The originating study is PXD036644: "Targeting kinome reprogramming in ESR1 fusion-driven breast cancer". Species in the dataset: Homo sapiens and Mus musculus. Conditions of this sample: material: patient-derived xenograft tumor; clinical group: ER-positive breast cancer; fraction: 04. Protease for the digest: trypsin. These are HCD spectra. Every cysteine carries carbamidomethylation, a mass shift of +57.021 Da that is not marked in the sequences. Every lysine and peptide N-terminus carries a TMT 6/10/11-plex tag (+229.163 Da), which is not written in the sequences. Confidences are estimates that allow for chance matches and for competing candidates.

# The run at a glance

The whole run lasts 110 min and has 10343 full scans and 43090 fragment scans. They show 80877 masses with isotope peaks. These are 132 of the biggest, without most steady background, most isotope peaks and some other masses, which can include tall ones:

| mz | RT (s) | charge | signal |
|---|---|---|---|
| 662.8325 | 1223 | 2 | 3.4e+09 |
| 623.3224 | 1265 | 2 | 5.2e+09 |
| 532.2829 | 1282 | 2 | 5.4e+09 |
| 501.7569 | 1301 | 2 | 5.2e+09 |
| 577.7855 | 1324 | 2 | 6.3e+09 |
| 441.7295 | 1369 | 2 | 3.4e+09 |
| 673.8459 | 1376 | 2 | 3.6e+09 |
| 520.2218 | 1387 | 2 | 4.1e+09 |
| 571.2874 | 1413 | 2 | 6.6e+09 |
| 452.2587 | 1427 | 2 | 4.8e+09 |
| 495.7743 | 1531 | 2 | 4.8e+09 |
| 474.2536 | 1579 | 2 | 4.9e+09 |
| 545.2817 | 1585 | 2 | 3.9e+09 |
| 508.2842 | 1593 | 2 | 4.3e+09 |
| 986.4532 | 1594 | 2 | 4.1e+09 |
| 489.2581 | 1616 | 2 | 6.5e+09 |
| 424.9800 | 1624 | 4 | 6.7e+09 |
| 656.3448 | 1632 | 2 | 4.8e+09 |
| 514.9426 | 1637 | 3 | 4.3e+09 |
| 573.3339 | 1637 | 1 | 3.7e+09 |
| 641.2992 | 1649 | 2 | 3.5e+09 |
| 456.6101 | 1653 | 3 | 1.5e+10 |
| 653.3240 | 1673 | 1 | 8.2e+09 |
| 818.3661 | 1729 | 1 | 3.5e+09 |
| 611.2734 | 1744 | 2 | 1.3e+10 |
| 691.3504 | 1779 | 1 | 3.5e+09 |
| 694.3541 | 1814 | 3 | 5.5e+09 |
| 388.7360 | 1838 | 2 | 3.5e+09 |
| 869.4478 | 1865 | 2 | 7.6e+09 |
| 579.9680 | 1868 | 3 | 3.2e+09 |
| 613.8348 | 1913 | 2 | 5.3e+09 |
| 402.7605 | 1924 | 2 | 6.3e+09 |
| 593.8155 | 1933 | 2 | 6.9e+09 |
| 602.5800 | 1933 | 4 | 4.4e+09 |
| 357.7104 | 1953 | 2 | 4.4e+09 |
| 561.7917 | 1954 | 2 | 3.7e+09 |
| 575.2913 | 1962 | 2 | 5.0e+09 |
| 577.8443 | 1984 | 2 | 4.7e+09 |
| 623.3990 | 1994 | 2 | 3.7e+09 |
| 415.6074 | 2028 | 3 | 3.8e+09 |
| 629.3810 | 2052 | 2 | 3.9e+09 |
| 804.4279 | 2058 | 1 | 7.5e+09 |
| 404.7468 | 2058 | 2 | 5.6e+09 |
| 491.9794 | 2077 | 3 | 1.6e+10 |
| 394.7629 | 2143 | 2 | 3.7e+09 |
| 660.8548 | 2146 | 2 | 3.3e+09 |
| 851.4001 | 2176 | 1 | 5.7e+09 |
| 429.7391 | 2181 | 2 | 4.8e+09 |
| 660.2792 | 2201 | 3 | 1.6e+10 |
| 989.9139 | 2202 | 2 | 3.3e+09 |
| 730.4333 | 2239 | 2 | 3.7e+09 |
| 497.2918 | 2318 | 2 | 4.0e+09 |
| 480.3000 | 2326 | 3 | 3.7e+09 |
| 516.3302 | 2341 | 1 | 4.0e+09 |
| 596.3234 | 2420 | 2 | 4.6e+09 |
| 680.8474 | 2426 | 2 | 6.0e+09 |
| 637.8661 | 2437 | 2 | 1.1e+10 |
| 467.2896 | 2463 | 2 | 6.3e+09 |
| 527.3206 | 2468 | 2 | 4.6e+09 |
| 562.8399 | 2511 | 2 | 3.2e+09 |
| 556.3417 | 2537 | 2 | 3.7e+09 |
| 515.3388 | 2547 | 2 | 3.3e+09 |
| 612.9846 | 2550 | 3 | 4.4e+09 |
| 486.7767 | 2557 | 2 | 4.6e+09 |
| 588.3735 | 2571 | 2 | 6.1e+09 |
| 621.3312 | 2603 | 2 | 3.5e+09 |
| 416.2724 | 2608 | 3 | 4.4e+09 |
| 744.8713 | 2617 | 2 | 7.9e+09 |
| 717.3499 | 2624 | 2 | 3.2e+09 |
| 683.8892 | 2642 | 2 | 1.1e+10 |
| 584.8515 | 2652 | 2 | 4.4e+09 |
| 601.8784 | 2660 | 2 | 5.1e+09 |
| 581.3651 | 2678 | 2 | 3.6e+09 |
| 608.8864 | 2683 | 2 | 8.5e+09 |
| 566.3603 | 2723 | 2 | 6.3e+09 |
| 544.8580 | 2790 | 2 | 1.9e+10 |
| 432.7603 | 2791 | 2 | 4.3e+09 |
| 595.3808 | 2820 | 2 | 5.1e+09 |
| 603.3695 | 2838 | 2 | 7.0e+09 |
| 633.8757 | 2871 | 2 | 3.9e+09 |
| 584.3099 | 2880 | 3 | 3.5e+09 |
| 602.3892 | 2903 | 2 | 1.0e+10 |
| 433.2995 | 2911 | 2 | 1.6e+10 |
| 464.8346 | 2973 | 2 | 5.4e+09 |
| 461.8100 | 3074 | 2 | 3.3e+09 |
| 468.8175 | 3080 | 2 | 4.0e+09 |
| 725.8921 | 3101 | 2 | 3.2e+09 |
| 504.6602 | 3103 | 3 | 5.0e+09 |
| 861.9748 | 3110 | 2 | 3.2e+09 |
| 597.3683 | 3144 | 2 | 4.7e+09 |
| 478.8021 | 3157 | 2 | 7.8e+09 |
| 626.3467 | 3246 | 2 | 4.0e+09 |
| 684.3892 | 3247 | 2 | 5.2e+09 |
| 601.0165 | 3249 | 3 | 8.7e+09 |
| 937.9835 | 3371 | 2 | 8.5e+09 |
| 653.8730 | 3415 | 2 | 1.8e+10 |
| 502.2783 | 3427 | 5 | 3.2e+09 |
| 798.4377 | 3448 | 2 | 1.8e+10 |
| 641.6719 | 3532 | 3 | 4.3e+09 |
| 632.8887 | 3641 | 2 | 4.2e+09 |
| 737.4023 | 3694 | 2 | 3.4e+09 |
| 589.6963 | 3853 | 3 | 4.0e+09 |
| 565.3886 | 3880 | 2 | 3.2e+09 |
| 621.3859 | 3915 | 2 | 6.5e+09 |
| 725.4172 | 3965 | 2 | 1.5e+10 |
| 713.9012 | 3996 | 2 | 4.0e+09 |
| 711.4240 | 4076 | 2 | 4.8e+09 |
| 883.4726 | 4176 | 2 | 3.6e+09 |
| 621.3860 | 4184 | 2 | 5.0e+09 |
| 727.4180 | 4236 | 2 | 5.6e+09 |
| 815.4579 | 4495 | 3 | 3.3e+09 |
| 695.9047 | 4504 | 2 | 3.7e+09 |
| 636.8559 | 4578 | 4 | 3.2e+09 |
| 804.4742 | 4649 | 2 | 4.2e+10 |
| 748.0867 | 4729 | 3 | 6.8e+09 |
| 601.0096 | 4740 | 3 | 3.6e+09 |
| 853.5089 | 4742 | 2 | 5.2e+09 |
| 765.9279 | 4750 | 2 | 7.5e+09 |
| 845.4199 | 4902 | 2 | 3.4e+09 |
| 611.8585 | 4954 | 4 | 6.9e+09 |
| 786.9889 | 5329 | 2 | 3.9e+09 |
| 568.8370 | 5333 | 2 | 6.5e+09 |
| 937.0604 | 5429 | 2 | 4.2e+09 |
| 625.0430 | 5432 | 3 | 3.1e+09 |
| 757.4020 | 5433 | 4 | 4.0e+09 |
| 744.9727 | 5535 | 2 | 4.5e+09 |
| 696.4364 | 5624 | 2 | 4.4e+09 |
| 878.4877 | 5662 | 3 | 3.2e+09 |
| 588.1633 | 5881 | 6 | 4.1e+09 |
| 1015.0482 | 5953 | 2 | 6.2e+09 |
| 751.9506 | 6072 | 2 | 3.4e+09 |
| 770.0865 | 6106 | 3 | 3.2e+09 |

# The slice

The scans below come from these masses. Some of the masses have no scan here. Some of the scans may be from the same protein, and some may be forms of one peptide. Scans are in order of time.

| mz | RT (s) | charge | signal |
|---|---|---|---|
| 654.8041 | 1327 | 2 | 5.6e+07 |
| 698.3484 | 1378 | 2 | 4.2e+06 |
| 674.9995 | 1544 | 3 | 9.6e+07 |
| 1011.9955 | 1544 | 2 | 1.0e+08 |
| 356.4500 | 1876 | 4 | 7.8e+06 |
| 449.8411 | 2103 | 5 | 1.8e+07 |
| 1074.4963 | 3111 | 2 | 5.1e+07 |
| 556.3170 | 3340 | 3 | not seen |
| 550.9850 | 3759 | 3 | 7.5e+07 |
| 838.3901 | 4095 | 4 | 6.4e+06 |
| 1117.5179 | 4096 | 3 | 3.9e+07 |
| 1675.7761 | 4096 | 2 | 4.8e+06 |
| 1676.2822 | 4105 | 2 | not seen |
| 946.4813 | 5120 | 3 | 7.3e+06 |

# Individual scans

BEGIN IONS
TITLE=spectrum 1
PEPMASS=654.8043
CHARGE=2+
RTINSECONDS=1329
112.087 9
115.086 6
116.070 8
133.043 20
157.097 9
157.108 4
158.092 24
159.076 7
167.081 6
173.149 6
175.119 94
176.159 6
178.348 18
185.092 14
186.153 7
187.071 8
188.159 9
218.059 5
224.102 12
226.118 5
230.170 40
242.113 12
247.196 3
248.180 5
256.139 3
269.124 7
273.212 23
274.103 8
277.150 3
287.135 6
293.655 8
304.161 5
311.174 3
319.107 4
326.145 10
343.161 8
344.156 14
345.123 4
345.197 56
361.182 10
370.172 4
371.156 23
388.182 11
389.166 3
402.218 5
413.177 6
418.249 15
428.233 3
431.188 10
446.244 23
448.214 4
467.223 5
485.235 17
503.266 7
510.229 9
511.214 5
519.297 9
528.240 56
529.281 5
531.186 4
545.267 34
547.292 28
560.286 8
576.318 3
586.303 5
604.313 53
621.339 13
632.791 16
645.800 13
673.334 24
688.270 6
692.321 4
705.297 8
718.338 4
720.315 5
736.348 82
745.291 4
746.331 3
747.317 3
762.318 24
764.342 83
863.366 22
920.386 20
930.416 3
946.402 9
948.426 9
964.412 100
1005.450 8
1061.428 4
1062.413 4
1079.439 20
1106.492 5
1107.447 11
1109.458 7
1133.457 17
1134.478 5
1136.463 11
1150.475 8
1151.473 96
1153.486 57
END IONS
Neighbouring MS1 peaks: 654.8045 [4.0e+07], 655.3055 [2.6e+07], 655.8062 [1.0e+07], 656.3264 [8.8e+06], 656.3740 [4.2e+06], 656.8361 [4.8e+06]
What each peak is: 175.12 [y1], 304.16 [y2], 361.18 [y3], 448.21 [y4], 545.27 [y5], 705.30 [y6], 762.32 [y7], 863.37 [y8], 964.41 [y9], 345.20 [b1], 446.24 [b2], 547.29 [b3], 604.31 [b4], 764.34 [b5], 948.43 [b7], 1005.45 [b8], 157.11 [y1-H2O], 158.09 [y1-NH3], 287.14 [y2-NH3], 344.16 [y3-NH3], 431.19 [y4-NH3], 528.24 [y5-NH3], 688.27 [y6-NH3], 745.29 [y7-NH3], 946.40 [y9-H2O], 428.23 [b2-H2O], 529.28 [b3-H2O], 586.30 [b4-H2O], 746.33 [b5-H2O], 930.42 [b7-H2O], 418.25 [a2], 519.30 [a3], 576.32 [a4], 736.35 [a5], 645.80 [precursor-H2O^2+], 157.10 [PS-CO internal], 159.08 [TG internal], 167.08 [PS-H2O internal], 185.09 [PS internal], 187.07 [GE internal], 218.06 [GC internal], 224.10 [PSG-H2O internal], 242.11 [PSG internal], 274.10 [SGE internal], 319.11 [TGC internal], 345.12 [CPS internal], 371.16 [PSGE internal], 112.09 [imm R-NH3], 133.04 [imm C(cam)], 230.17 [cleaved tag]
Best match: DTTGCPSGER
Estimated confidence: firm, 99%
Close rivals: none close
From: Mucin-2 (Fcgbp, E9Q9C6, Mus musculus)

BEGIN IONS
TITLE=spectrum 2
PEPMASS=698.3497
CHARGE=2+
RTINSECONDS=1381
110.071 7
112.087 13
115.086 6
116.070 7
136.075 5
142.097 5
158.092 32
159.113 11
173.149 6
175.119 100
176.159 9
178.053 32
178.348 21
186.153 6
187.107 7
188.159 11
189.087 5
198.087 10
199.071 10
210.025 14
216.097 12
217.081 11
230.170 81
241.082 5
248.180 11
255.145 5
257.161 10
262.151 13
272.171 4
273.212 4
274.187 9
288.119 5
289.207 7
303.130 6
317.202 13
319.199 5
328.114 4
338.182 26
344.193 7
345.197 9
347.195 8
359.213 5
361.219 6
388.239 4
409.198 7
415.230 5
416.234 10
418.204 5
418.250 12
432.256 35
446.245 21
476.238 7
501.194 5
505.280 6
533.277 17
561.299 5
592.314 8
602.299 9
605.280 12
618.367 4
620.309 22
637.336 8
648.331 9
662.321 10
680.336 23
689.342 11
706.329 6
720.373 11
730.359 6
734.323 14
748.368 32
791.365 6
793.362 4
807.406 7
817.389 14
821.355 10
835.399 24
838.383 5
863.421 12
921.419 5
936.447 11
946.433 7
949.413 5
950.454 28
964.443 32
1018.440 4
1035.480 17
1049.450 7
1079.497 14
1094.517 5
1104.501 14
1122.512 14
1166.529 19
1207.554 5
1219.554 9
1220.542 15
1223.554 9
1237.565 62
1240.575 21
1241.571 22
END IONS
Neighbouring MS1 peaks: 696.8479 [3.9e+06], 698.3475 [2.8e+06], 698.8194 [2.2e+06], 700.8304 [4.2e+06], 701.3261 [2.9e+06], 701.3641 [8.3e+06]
What each peak is: 175.12 [y1], 274.19 [y2], 361.22 [y3], 432.26 [y4], 561.30 [y5], 648.33 [y6], 863.42 [y8], 950.45 [y9], 1079.50 [y10], 317.20 [b1], 446.25 [b2], 533.28 [b3], 620.31 [b4], 748.37 [b5], 835.40 [b6], 964.44 [b7], 1035.48 [b8], 1122.51 [b9], 158.09 [y1-NH3], 257.16 [y2-NH3], 344.19 [y3-NH3], 415.23 [y4-NH3], 602.30 [b4-H2O], 730.36 [b5-H2O], 817.39 [b6-H2O], 946.43 [b7-H2O], 1104.50 [b9-H2O], 289.21 [a1], 418.25 [a2], 505.28 [a3], 592.31 [a4], 720.37 [a5], 807.41 [a6], 936.45 [a7], 1094.52 [a9], 689.34 [precursor-H2O^2+], 159.11 [SV-CO internal], 187.11 [SV internal], 189.09 [ES-CO internal], 198.09 [SQ-H2O internal], 199.07 [ES-H2O internal], 216.10 [SQ internal], 217.08 [ES internal], 288.12 [SEA internal], 303.13 [SSQ internal], 112.09 [imm R-NH3], 230.17 [cleaved tag]
Best match: SESSQSEASVR
Estimated confidence: firm, 99%
Close rivals: none close
From: E3 ubiquitin-protein ligase HUWE1 (HUWE1, Q7Z6Z7, Homo sapiens)

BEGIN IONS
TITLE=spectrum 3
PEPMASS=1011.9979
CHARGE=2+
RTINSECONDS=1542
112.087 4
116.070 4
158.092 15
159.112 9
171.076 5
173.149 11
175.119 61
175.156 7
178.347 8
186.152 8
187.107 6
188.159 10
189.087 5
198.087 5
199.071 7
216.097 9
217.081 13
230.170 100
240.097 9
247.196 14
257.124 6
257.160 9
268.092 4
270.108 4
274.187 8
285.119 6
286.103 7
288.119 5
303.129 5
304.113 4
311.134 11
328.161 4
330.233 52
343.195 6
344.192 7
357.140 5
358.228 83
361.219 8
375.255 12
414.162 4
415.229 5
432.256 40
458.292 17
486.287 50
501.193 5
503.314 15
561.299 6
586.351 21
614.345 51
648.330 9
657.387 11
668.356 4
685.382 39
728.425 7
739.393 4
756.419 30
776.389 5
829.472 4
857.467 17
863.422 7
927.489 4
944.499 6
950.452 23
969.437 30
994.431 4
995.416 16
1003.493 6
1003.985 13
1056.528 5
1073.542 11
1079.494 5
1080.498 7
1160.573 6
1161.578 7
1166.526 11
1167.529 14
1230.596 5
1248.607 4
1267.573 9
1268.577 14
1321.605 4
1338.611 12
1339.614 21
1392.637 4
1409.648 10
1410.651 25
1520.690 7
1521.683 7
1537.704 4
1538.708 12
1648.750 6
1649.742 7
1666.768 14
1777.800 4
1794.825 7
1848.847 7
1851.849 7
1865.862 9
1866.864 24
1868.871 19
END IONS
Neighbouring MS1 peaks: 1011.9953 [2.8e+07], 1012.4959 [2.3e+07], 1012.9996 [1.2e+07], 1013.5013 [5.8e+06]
Against scan 2, this peptide measures about 627.30 Da heavier. Shared peaks include scan 2's y2, y3, y4, y5, y6, y8, y9 and y10. Shifted by that mass: scan 2's b1 to 944.50 (b7 here), b2 to 1073.54 (b8 here), b3 to 1160.57 (b9 here).
What each peak is: 175.12 [y1], 274.19 [y2], 361.22 [y3], 432.26 [y4], 561.30 [y5], 648.33 [y6], 776.39 [y7], 863.42 [y8], 950.45 [y9], 1079.49 [y10], 1166.53 [y11], 1267.57 [y12], 1338.61 [y13], 1409.65 [y14], 1537.70 [y15], 358.23 [b1], 486.29 [b2], 614.35 [b3], 685.38 [b4], 756.42 [b5], 857.47 [b6], 944.50 [b7], 1073.54 [b8], 1160.57 [b9], 158.09 [y1-NH3], 257.16 [y2-NH3], 344.19 [y3-NH3], 415.23 [y4-NH3], 1520.69 [y15-NH3], 1648.75 [y16-NH3], 668.36 [b4-NH3], 739.39 [b5-NH3], 330.23 [a1], 458.29 [a2], 586.35 [a3], 657.39 [a4], 728.43 [a5], 829.47 [a6], 1003.49 [precursor-NH3^2+], 159.11 [SV-CO internal], 171.08 [TS-H2O internal], 187.11 [SV internal], 189.09 [TS internal], 198.09 [SQ-H2O internal], 199.07 [SE-H2O internal], 216.10 [SQ internal], 217.08 [SE internal], 257.12 [QQ internal], 270.11 [SEA-H2O internal], 285.12 [SSQ-H2O internal], 286.10 [SES-H2O internal], 288.12 [SEA internal], 303.13 [SSQ internal], 304.11 [SES internal], 328.16 [QQA internal], 112.09 [imm R-NH3], 230.17 [cleaved tag], 1161.58 [b9 isotope], 1167.53 [y11 isotope], 1268.58 [y12 isotope], 1521.68 [y15-NH3 isotope], 1649.74 [y16-NH3 isotope]
Best match: QQQAATSESSQSEASVR
Estimated confidence: firm, 99%
Close rivals: none close
From: E3 ubiquitin-protein ligase HUWE1 (HUWE1, Q7Z6Z7, Homo sapiens)

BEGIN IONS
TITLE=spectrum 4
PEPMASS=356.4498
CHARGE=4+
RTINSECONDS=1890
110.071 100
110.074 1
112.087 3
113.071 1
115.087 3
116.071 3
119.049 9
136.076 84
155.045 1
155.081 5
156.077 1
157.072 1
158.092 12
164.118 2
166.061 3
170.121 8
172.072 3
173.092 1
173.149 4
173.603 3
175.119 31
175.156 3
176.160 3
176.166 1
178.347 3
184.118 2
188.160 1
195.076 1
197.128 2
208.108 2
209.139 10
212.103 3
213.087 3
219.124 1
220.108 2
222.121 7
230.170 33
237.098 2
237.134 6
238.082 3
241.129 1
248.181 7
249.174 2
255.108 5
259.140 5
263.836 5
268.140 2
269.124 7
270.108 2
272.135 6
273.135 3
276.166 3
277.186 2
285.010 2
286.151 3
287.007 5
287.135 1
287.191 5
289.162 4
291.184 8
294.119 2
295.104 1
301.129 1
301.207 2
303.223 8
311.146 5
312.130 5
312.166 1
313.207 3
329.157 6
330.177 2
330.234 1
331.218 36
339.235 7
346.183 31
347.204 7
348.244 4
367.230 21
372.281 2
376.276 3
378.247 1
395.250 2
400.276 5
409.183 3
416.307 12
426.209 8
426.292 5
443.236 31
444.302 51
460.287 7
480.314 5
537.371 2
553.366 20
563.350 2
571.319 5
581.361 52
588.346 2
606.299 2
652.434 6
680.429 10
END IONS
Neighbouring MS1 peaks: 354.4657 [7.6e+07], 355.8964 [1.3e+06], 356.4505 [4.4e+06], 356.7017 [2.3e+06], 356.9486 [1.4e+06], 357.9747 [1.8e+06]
What each peak is: 175.12 [y1], 289.16 [y2], 346.18 [y3], 443.24 [y4], 222.12 [y4^2+], 606.30 [y5], 331.22 [b1], 444.30 [b2], 581.36 [b3], 291.18 [b3^2+], 680.43 [b4], 158.09 [y1-NH3], 272.14 [y2-NH3], 329.16 [y3-NH3], 426.21 [y4-NH3], 426.29 [b2-H2O], 563.35 [b3-H2O], 303.22 [a1], 416.31 [a2], 553.37 [a3], 652.43 [a4], 155.08 [PG internal], 172.07 [GN internal], 209.14 [HV-CO internal], 237.13 [HV internal], 269.12 [PGN internal], 273.14 [HY-CO internal], 301.13 [HY internal], 110.07 [imm H], 112.09 [imm R-NH3], 136.08 [imm Y], 230.17 [cleaved tag]
Best match: TIHVHYPGNR
Estimated confidence: firm, 99%
Close rivals: none close
From: E3 ubiquitin-protein ligase HUWE1 (HUWE1, Q7Z6Z7, Homo sapiens)

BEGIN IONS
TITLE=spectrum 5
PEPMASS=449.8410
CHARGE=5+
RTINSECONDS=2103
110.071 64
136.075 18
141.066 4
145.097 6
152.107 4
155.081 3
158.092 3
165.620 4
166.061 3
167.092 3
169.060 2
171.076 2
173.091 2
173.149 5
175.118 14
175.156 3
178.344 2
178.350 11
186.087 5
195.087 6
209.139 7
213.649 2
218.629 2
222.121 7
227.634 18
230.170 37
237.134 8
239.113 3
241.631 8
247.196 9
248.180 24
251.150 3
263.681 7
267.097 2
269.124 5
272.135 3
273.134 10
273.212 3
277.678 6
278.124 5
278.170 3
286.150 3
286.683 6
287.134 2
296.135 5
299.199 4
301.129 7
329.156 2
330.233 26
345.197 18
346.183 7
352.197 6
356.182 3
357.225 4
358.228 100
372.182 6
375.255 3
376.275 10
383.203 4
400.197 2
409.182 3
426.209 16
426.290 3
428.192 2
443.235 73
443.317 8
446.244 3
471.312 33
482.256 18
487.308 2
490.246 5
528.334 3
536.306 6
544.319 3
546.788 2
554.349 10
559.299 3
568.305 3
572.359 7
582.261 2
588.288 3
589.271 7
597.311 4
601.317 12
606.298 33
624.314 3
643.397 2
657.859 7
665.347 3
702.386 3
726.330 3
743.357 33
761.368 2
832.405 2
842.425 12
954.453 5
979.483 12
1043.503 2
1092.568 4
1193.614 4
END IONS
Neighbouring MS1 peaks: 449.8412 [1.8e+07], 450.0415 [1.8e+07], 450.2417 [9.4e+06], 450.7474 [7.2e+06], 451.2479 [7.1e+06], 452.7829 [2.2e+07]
Compared with scan 4, the neutral mass is about 822.40 Da heavier. Shared peaks include scan 4's y1, y3, y4, y4^2+ and y5. Moved by the same mass, divided by the ion's charge: that scan's b3^2+ to 702.39 (b11^2+ here).
What each peak is: 175.12 [y1], 346.18 [y3], 443.24 [y4], 222.12 [y4^2+], 606.30 [y5], 743.36 [y6], 372.18 [y6^2+], 842.43 [y7], 979.48 [y8], 490.25 [y8^2+], 1092.57 [y9], 546.79 [y9^2+], 1193.61 [y10], 597.31 [y10^2+], 358.23 [b1], 471.31 [b2], 572.36 [b3], 643.40 [b4], 702.39 [b11^2+], 158.09 [y1-NH3], 272.14 [y2-NH3], 329.16 [y3-NH3], 426.21 [y4-NH3], 589.27 [y5-NH3], 726.33 [y6-NH3], 554.35 [b3-H2O], 568.31 [b9-H2O^2+], 330.23 [a1], 443.32 [a2], 145.10 [TA-CO internal], 155.08 [PG internal], 167.09 [GH-CO internal], 173.09 [TA internal], 186.09 [AN internal], 195.09 [GH internal], 209.14 [HV-CO internal], 237.13 [HV internal], 239.11 [HT internal], 251.15 [IH internal], 269.12 [PGN internal], 273.13 [HY-CO internal], 278.12 [TGH-H2O internal], 287.13 [TAN internal], 296.14 [TGH internal], 301.13 [HY internal], 352.20 [HTI internal], 400.20 [VHY internal], 110.07 [imm H], 136.08 [imm Y], 230.17 [cleaved tag]
Best match: QLTANTGHTIHVHYPGNR
Estimated confidence: firm, 99%
Close rivals: none close
From: E3 ubiquitin-protein ligase HUWE1 (HUWE1, Q7Z6Z7, Homo sapiens)

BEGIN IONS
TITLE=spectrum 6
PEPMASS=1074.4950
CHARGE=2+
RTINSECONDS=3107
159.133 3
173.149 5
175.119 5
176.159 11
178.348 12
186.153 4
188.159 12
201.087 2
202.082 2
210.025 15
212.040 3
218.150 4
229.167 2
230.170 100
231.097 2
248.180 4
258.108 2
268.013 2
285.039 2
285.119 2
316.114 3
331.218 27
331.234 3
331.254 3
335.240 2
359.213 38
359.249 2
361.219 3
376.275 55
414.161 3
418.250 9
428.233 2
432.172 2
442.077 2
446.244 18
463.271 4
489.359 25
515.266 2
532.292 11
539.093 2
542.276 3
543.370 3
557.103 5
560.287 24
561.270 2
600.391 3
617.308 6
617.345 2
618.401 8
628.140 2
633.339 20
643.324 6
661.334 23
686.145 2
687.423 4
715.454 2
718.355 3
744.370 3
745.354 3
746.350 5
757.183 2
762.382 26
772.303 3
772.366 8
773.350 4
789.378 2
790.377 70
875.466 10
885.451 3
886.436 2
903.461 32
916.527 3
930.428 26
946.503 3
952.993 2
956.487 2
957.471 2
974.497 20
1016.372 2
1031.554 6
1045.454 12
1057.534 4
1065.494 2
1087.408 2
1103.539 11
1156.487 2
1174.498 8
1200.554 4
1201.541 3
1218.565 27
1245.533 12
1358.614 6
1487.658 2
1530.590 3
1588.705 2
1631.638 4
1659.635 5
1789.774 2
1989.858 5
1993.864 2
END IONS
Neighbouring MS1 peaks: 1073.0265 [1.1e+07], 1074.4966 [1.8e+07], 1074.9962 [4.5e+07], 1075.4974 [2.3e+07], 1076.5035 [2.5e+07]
What each peak is: no assignments
Best match: unassigned

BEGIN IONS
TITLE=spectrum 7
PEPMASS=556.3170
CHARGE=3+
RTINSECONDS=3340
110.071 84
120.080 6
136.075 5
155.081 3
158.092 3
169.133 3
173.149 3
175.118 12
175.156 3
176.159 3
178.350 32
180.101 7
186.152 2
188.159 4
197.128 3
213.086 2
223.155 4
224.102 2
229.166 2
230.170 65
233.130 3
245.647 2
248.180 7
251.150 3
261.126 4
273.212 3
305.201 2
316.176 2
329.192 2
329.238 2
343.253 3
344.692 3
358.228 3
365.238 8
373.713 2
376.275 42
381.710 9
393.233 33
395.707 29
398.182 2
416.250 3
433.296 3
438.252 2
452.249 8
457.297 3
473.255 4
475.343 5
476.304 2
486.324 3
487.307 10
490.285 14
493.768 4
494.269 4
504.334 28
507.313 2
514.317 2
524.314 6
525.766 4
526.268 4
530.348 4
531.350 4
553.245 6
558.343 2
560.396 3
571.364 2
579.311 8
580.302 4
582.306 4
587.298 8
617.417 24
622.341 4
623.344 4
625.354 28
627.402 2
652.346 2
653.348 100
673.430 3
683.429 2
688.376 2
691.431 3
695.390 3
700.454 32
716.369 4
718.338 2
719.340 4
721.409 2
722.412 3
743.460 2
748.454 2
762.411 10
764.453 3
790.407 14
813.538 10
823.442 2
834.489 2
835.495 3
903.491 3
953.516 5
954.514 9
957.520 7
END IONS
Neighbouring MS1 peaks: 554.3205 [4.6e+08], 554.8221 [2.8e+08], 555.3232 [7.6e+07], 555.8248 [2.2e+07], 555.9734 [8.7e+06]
What each peak is: 376.28 [y1], 504.33 [y2], 617.42 [y3], 764.45 [y4], 393.23 [b1], 490.29 [b2], 653.35 [b3], 790.41 [b4], 395.71 [b4^2+], 903.49 [b5], 452.25 [b5^2+], 525.77 [b6^2+], 582.31 [b7^2+], 486.32 [y2-H2O], 487.31 [y2-NH3], 700.45 [y4-CH4SO], 813.54 [y5-CH4SO], 365.24 [a1], 625.35 [a3], 762.41 [a4], 223.16 [HL-CO internal], 233.13 [LM(+15.99)-CO internal], 251.15 [HL internal], 261.13 [LM(+15.99) internal], 398.18 [PYH internal], 110.07 [imm H], 136.08 [imm Y], 230.17 [cleaved tag], 526.27 [b6^2+ isotope]
Best match: YPYHLM(+15.99)LQK
Estimated confidence: firm, 99%
Close rivals: none close
From: E3 ubiquitin-protein ligase HUWE1 (HUWE1, Q7Z6Z7, Homo sapiens)

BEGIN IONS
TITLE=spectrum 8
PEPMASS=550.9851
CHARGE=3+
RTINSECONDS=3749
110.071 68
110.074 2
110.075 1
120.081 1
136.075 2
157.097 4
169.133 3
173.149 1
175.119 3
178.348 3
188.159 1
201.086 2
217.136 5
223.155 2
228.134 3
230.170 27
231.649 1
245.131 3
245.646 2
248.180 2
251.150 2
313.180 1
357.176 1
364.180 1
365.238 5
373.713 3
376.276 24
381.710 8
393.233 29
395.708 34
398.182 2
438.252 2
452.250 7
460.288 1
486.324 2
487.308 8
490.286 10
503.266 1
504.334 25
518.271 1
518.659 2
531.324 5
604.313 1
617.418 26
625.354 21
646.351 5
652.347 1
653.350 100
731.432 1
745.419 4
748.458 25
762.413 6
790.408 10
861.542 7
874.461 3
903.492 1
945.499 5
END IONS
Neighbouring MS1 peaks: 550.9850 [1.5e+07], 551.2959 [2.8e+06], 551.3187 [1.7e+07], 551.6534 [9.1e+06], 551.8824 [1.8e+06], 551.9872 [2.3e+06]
Compared with scan 7, this peptide measures about 16.00 Da lighter. Recurring here: scan 7's b3, b4, b4^2+, b5, b5^2+, y1, y2 and y3. Shifted by that mass: scan 7's y4 to 748.46.
What each peak is: 376.28 [y1], 504.33 [y2], 617.42 [y3], 748.46 [y4], 861.54 [y5], 393.23 [b1], 490.29 [b2], 653.35 [b3], 790.41 [b4], 395.71 [b4^2+], 903.49 [b5], 452.25 [b5^2+], 486.32 [y2-H2O], 487.31 [y2-NH3], 731.43 [y4-NH3], 365.24 [a1], 625.35 [a3], 762.41 [a4], 217.14 [LM-CO internal], 223.16 [HL-CO internal], 245.13 [LM internal], 251.15 [HL internal], 398.18 [PYH internal], 110.07 [imm H], 136.08 [imm Y], 230.17 [cleaved tag]
Best match: YPYHLMLQK
Estimated confidence: firm, 99%
Close rivals: none close
From: E3 ubiquitin-protein ligase HUWE1 (HUWE1, Q7Z6Z7, Homo sapiens)

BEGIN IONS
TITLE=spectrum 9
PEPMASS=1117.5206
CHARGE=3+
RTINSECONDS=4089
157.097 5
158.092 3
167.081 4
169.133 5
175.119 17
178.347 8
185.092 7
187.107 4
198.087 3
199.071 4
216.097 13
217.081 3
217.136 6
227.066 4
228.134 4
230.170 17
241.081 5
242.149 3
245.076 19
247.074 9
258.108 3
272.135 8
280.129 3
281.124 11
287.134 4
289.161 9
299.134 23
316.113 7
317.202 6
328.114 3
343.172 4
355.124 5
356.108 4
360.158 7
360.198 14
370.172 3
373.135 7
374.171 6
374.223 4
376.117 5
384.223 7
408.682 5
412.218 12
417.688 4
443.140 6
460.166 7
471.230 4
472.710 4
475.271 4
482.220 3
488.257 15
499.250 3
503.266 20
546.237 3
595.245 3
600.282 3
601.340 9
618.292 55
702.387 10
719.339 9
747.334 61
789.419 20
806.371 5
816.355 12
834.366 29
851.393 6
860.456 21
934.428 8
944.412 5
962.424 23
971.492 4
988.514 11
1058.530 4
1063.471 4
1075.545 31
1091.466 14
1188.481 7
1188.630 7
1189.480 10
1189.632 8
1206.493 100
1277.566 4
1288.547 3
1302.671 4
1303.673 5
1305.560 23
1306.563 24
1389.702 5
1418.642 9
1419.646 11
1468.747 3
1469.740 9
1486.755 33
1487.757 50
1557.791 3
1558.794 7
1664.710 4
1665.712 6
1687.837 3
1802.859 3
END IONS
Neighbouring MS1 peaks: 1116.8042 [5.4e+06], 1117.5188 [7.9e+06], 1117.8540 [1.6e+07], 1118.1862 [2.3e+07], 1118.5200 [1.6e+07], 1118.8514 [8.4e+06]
What each peak is: 175.12 [y1], 289.16 [y2], 360.20 [y3], 488.26 [y4], 601.34 [y5], 702.39 [y6], 789.42 [y7], 860.46 [y8], 988.51 [y9], 1075.55 [y10], 1188.63 [y11], 1302.67 [y12], 1389.70 [y13], 1486.76 [y14], 1557.79 [y15], 317.20 [b1], 374.22 [b2], 503.27 [b3], 618.29 [b4], 747.33 [b5], 834.37 [b6], 962.42 [b7], 1091.47 [b8], 1206.49 [b9], 1305.56 [b10], 1418.64 [b11], 1664.71 [b13], 158.09 [y1-NH3], 272.14 [y2-NH3], 343.17 [y3-NH3], 471.23 [y4-NH3], 971.49 [y9-NH3], 1058.53 [y10-NH3], 1468.75 [y14-H2O], 1469.74 [y14-NH3], 600.28 [b4-H2O], 816.36 [b6-H2O], 944.41 [b7-H2O], 1188.48 [b9-H2O], 475.27 [a3], 719.34 [a5], 806.37 [a6], 934.43 [a7], 1063.47 [a8], 1277.57 [a10], 157.10 [PS-CO internal], 167.08 [PS-H2O internal], 185.09 [PS internal], 198.09 [SQ-H2O internal], 199.07 [ES-H2O internal], 216.10 [SQ internal], 217.08 [ES internal], 227.07 [ED-H2O internal], 228.13 [NL internal], 242.15 [LQ internal], 245.08 [ED internal], 247.07 [MD internal], 258.11 [QE internal], 281.12 [PSN-H2O internal], 287.13 [SQA internal], 299.13 [PSN internal], 316.11 [DEA internal], 355.12 [QED-H2O internal], 360.16 [LMD internal], 370.17 [APSN internal], 373.14 [QED internal], 376.12 [MDE internal], 412.22 [PSNL internal], 460.17 [DESQ internal], 499.25 [PSNLS internal], 230.17 [cleaved tag], 1189.48 [b9-H2O isotope], 1189.63 [y11 isotope], 1303.67 [y12 isotope], 1306.56 [b10 isotope], 1419.65 [b11 isotope], 1487.76 [y14 isotope], 1665.71 [b13 isotope]
Best match: SGEDESQEDVLMDEAPSNLSQASTLQANR
Estimated confidence: firm, 99%
Close rivals: none close
From: E3 ubiquitin-protein ligase HUWE1 (HUWE1, Q7Z6Z7, Homo sapiens)

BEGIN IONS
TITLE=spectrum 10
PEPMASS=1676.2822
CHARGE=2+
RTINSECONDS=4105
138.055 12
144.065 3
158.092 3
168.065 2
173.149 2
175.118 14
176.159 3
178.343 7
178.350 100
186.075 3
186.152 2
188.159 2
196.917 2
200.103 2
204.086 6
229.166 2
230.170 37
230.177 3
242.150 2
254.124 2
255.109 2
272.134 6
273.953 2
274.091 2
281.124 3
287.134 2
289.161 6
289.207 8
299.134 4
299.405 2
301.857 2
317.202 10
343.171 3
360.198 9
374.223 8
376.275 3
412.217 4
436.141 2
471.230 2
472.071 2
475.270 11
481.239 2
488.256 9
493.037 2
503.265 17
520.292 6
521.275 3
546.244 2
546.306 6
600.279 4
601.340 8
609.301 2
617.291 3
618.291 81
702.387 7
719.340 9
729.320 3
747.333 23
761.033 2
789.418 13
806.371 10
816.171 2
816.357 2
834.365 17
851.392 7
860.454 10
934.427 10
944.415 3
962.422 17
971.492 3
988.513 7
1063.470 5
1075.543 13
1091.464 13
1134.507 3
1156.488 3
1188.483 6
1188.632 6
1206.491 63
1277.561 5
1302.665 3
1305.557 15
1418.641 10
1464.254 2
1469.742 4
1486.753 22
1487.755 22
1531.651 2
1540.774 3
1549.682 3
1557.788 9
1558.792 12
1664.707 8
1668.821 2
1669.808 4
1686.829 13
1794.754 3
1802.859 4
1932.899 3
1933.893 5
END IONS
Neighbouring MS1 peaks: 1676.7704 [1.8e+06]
What each peak is: 175.12 [y1], 289.16 [y2], 360.20 [y3], 488.26 [y4], 601.34 [y5], 702.39 [y6], 789.42 [y7], 860.45 [y8], 988.51 [y9], 1075.54 [y10], 1188.63 [y11], 1302.67 [y12], 1486.75 [y14], 1557.79 [y15], 1686.83 [y16], 1932.90 [y18], 317.20 [b1], 374.22 [b2], 503.27 [b3], 618.29 [b4], 747.33 [b5], 834.37 [b6], 962.42 [b7], 1091.46 [b8], 1206.49 [b9], 1305.56 [b10], 1418.64 [b11], 1549.68 [b12], 1664.71 [b13], 158.09 [y1-NH3], 272.13 [y2-NH3], 343.17 [y3-NH3], 471.23 [y4-NH3], 971.49 [y9-NH3], 1540.77 [y15-NH3], 1668.82 [y16-H2O], 1669.81 [y16-NH3], 600.28 [b4-H2O], 729.32 [b5-H2O], 816.36 [b6-H2O], 944.42 [b7-H2O], 1188.48 [b9-H2O], 289.21 [a1], 475.27 [a3], 719.34 [a5], 806.37 [a6], 934.43 [a7], 1063.47 [a8], 1277.56 [a10], 200.10 [QA internal], 242.15 [LQ internal], 281.12 [PSN-H2O internal], 287.13 [SQA internal], 299.13 [PSN internal], 412.22 [PSNL internal], 230.17 [cleaved tag], 1487.76 [y14 isotope], 1558.79 [y15 isotope], 1933.89 [y18 isotope]
Best match: SGEDESQEDVLMDEAPSNLSQASTLQANR selected as M+1
Estimated confidence: firm, 99%
Close rivals: none close
From: E3 ubiquitin-protein ligase HUWE1 (HUWE1, Q7Z6Z7, Homo sapiens)

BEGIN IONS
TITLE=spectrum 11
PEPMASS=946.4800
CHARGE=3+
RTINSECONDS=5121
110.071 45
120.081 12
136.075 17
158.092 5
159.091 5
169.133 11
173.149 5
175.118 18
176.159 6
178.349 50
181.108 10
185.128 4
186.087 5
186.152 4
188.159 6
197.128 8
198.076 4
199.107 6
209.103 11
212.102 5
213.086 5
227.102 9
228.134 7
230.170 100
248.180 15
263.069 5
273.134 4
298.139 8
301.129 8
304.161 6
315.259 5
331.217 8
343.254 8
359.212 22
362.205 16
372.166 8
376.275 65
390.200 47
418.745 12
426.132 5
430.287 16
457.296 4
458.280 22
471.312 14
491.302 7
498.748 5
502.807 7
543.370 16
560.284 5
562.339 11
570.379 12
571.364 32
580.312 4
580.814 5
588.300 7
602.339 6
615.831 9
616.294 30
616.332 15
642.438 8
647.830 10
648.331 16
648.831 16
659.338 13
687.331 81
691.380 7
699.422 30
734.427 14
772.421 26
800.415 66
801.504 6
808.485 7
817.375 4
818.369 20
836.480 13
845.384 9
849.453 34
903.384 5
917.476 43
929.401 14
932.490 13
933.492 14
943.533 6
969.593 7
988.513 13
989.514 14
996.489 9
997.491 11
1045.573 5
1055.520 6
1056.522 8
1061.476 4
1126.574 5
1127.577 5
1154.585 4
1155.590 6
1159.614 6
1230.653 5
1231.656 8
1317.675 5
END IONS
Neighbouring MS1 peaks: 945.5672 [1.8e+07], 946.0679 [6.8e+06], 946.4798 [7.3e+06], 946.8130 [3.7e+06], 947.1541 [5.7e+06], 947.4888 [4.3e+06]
What each peak is: 376.28 [y1], 491.30 [y2], 562.34 [y3], 691.38 [y4], 917.48 [y6], 988.51 [y7], 359.21 [b1], 458.28 [b2], 571.36 [b3], 734.43 [b4], 849.45 [b5], 996.49 [b6], 932.49 [b6-CH4SO], 1045.57 [b7-CH4SO], 1230.65 [b9-CH4SO], 331.22 [a1], 430.29 [a2], 543.37 [a3], 298.14 [APE internal], 372.17 [AYH internal], 426.13 [YDM(+15.99) internal], 110.07 [imm H], 136.08 [imm Y], 230.17 [cleaved tag], 933.49 [b6-CH4SO isotope], 989.51 [y7 isotope], 997.49 [b6 isotope]
Best match: EVIYDM(+15.99)LNALAAYHAPEEADK
Estimated confidence: firm, 99%
Close rivals: none close
From: E3 ubiquitin-protein ligase HUWE1 (HUWE1, Q7Z6Z7, Homo sapiens)
Likely co-fragmented peptide: LQVEHPVTEM(+15.99)ITGTDLVEWQLR, 3+, precursor 947.17. Ions: 175.12 [y1], 471.31 [b2], 570.38 [b3], 602.34 [y4], 699.42 [b4], 836.48 [b5], 943.53 [y7], 1159.61 [y9], 1317.68 [y11]

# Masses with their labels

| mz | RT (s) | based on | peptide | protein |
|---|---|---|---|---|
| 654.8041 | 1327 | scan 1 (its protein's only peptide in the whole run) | DTTGCPSGER | Fcgbp (rests on one peptide) |
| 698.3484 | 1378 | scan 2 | SESSQSEASVR | HUWE1 |
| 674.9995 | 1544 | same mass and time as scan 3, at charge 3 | QQQAATSESSQSEASVR | HUWE1 |
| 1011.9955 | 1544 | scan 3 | QQQAATSESSQSEASVR | HUWE1 |
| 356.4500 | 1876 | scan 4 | TIHVHYPGNR | HUWE1 |
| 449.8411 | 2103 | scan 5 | QLTANTGHTIHVHYPGNR | HUWE1 |
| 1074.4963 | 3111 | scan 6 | unknown | - |
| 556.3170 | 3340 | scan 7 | YPYHLM(+15.99)LQK | HUWE1 |
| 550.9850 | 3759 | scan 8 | YPYHLMLQK | HUWE1 |
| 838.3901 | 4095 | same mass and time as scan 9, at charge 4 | SGEDESQEDVLMDEAPSNLSQASTLQANR | HUWE1 |
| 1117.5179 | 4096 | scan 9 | SGEDESQEDVLMDEAPSNLSQASTLQANR | HUWE1 |
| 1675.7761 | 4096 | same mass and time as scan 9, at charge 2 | SGEDESQEDVLMDEAPSNLSQASTLQANR | HUWE1 |
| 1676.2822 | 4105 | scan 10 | SGEDESQEDVLMDEAPSNLSQASTLQANR selected as M+1 | HUWE1 |
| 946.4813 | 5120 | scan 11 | EVIYDM(+15.99)LNALAAYHAPEEADK | HUWE1 |

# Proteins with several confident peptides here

- Scans 2, 3, 4, 5, 7, 8, 9, 10 and 11: 7 peptides of E3 ubiquitin-protein ligase HUWE1 (HUWE1, Q7Z6Z7, Homo sapiens). These scans cover residues 1148-1156, 1944-1964, 2372-2400, 2552-2569 and 3788-3804 of its 4374 residues.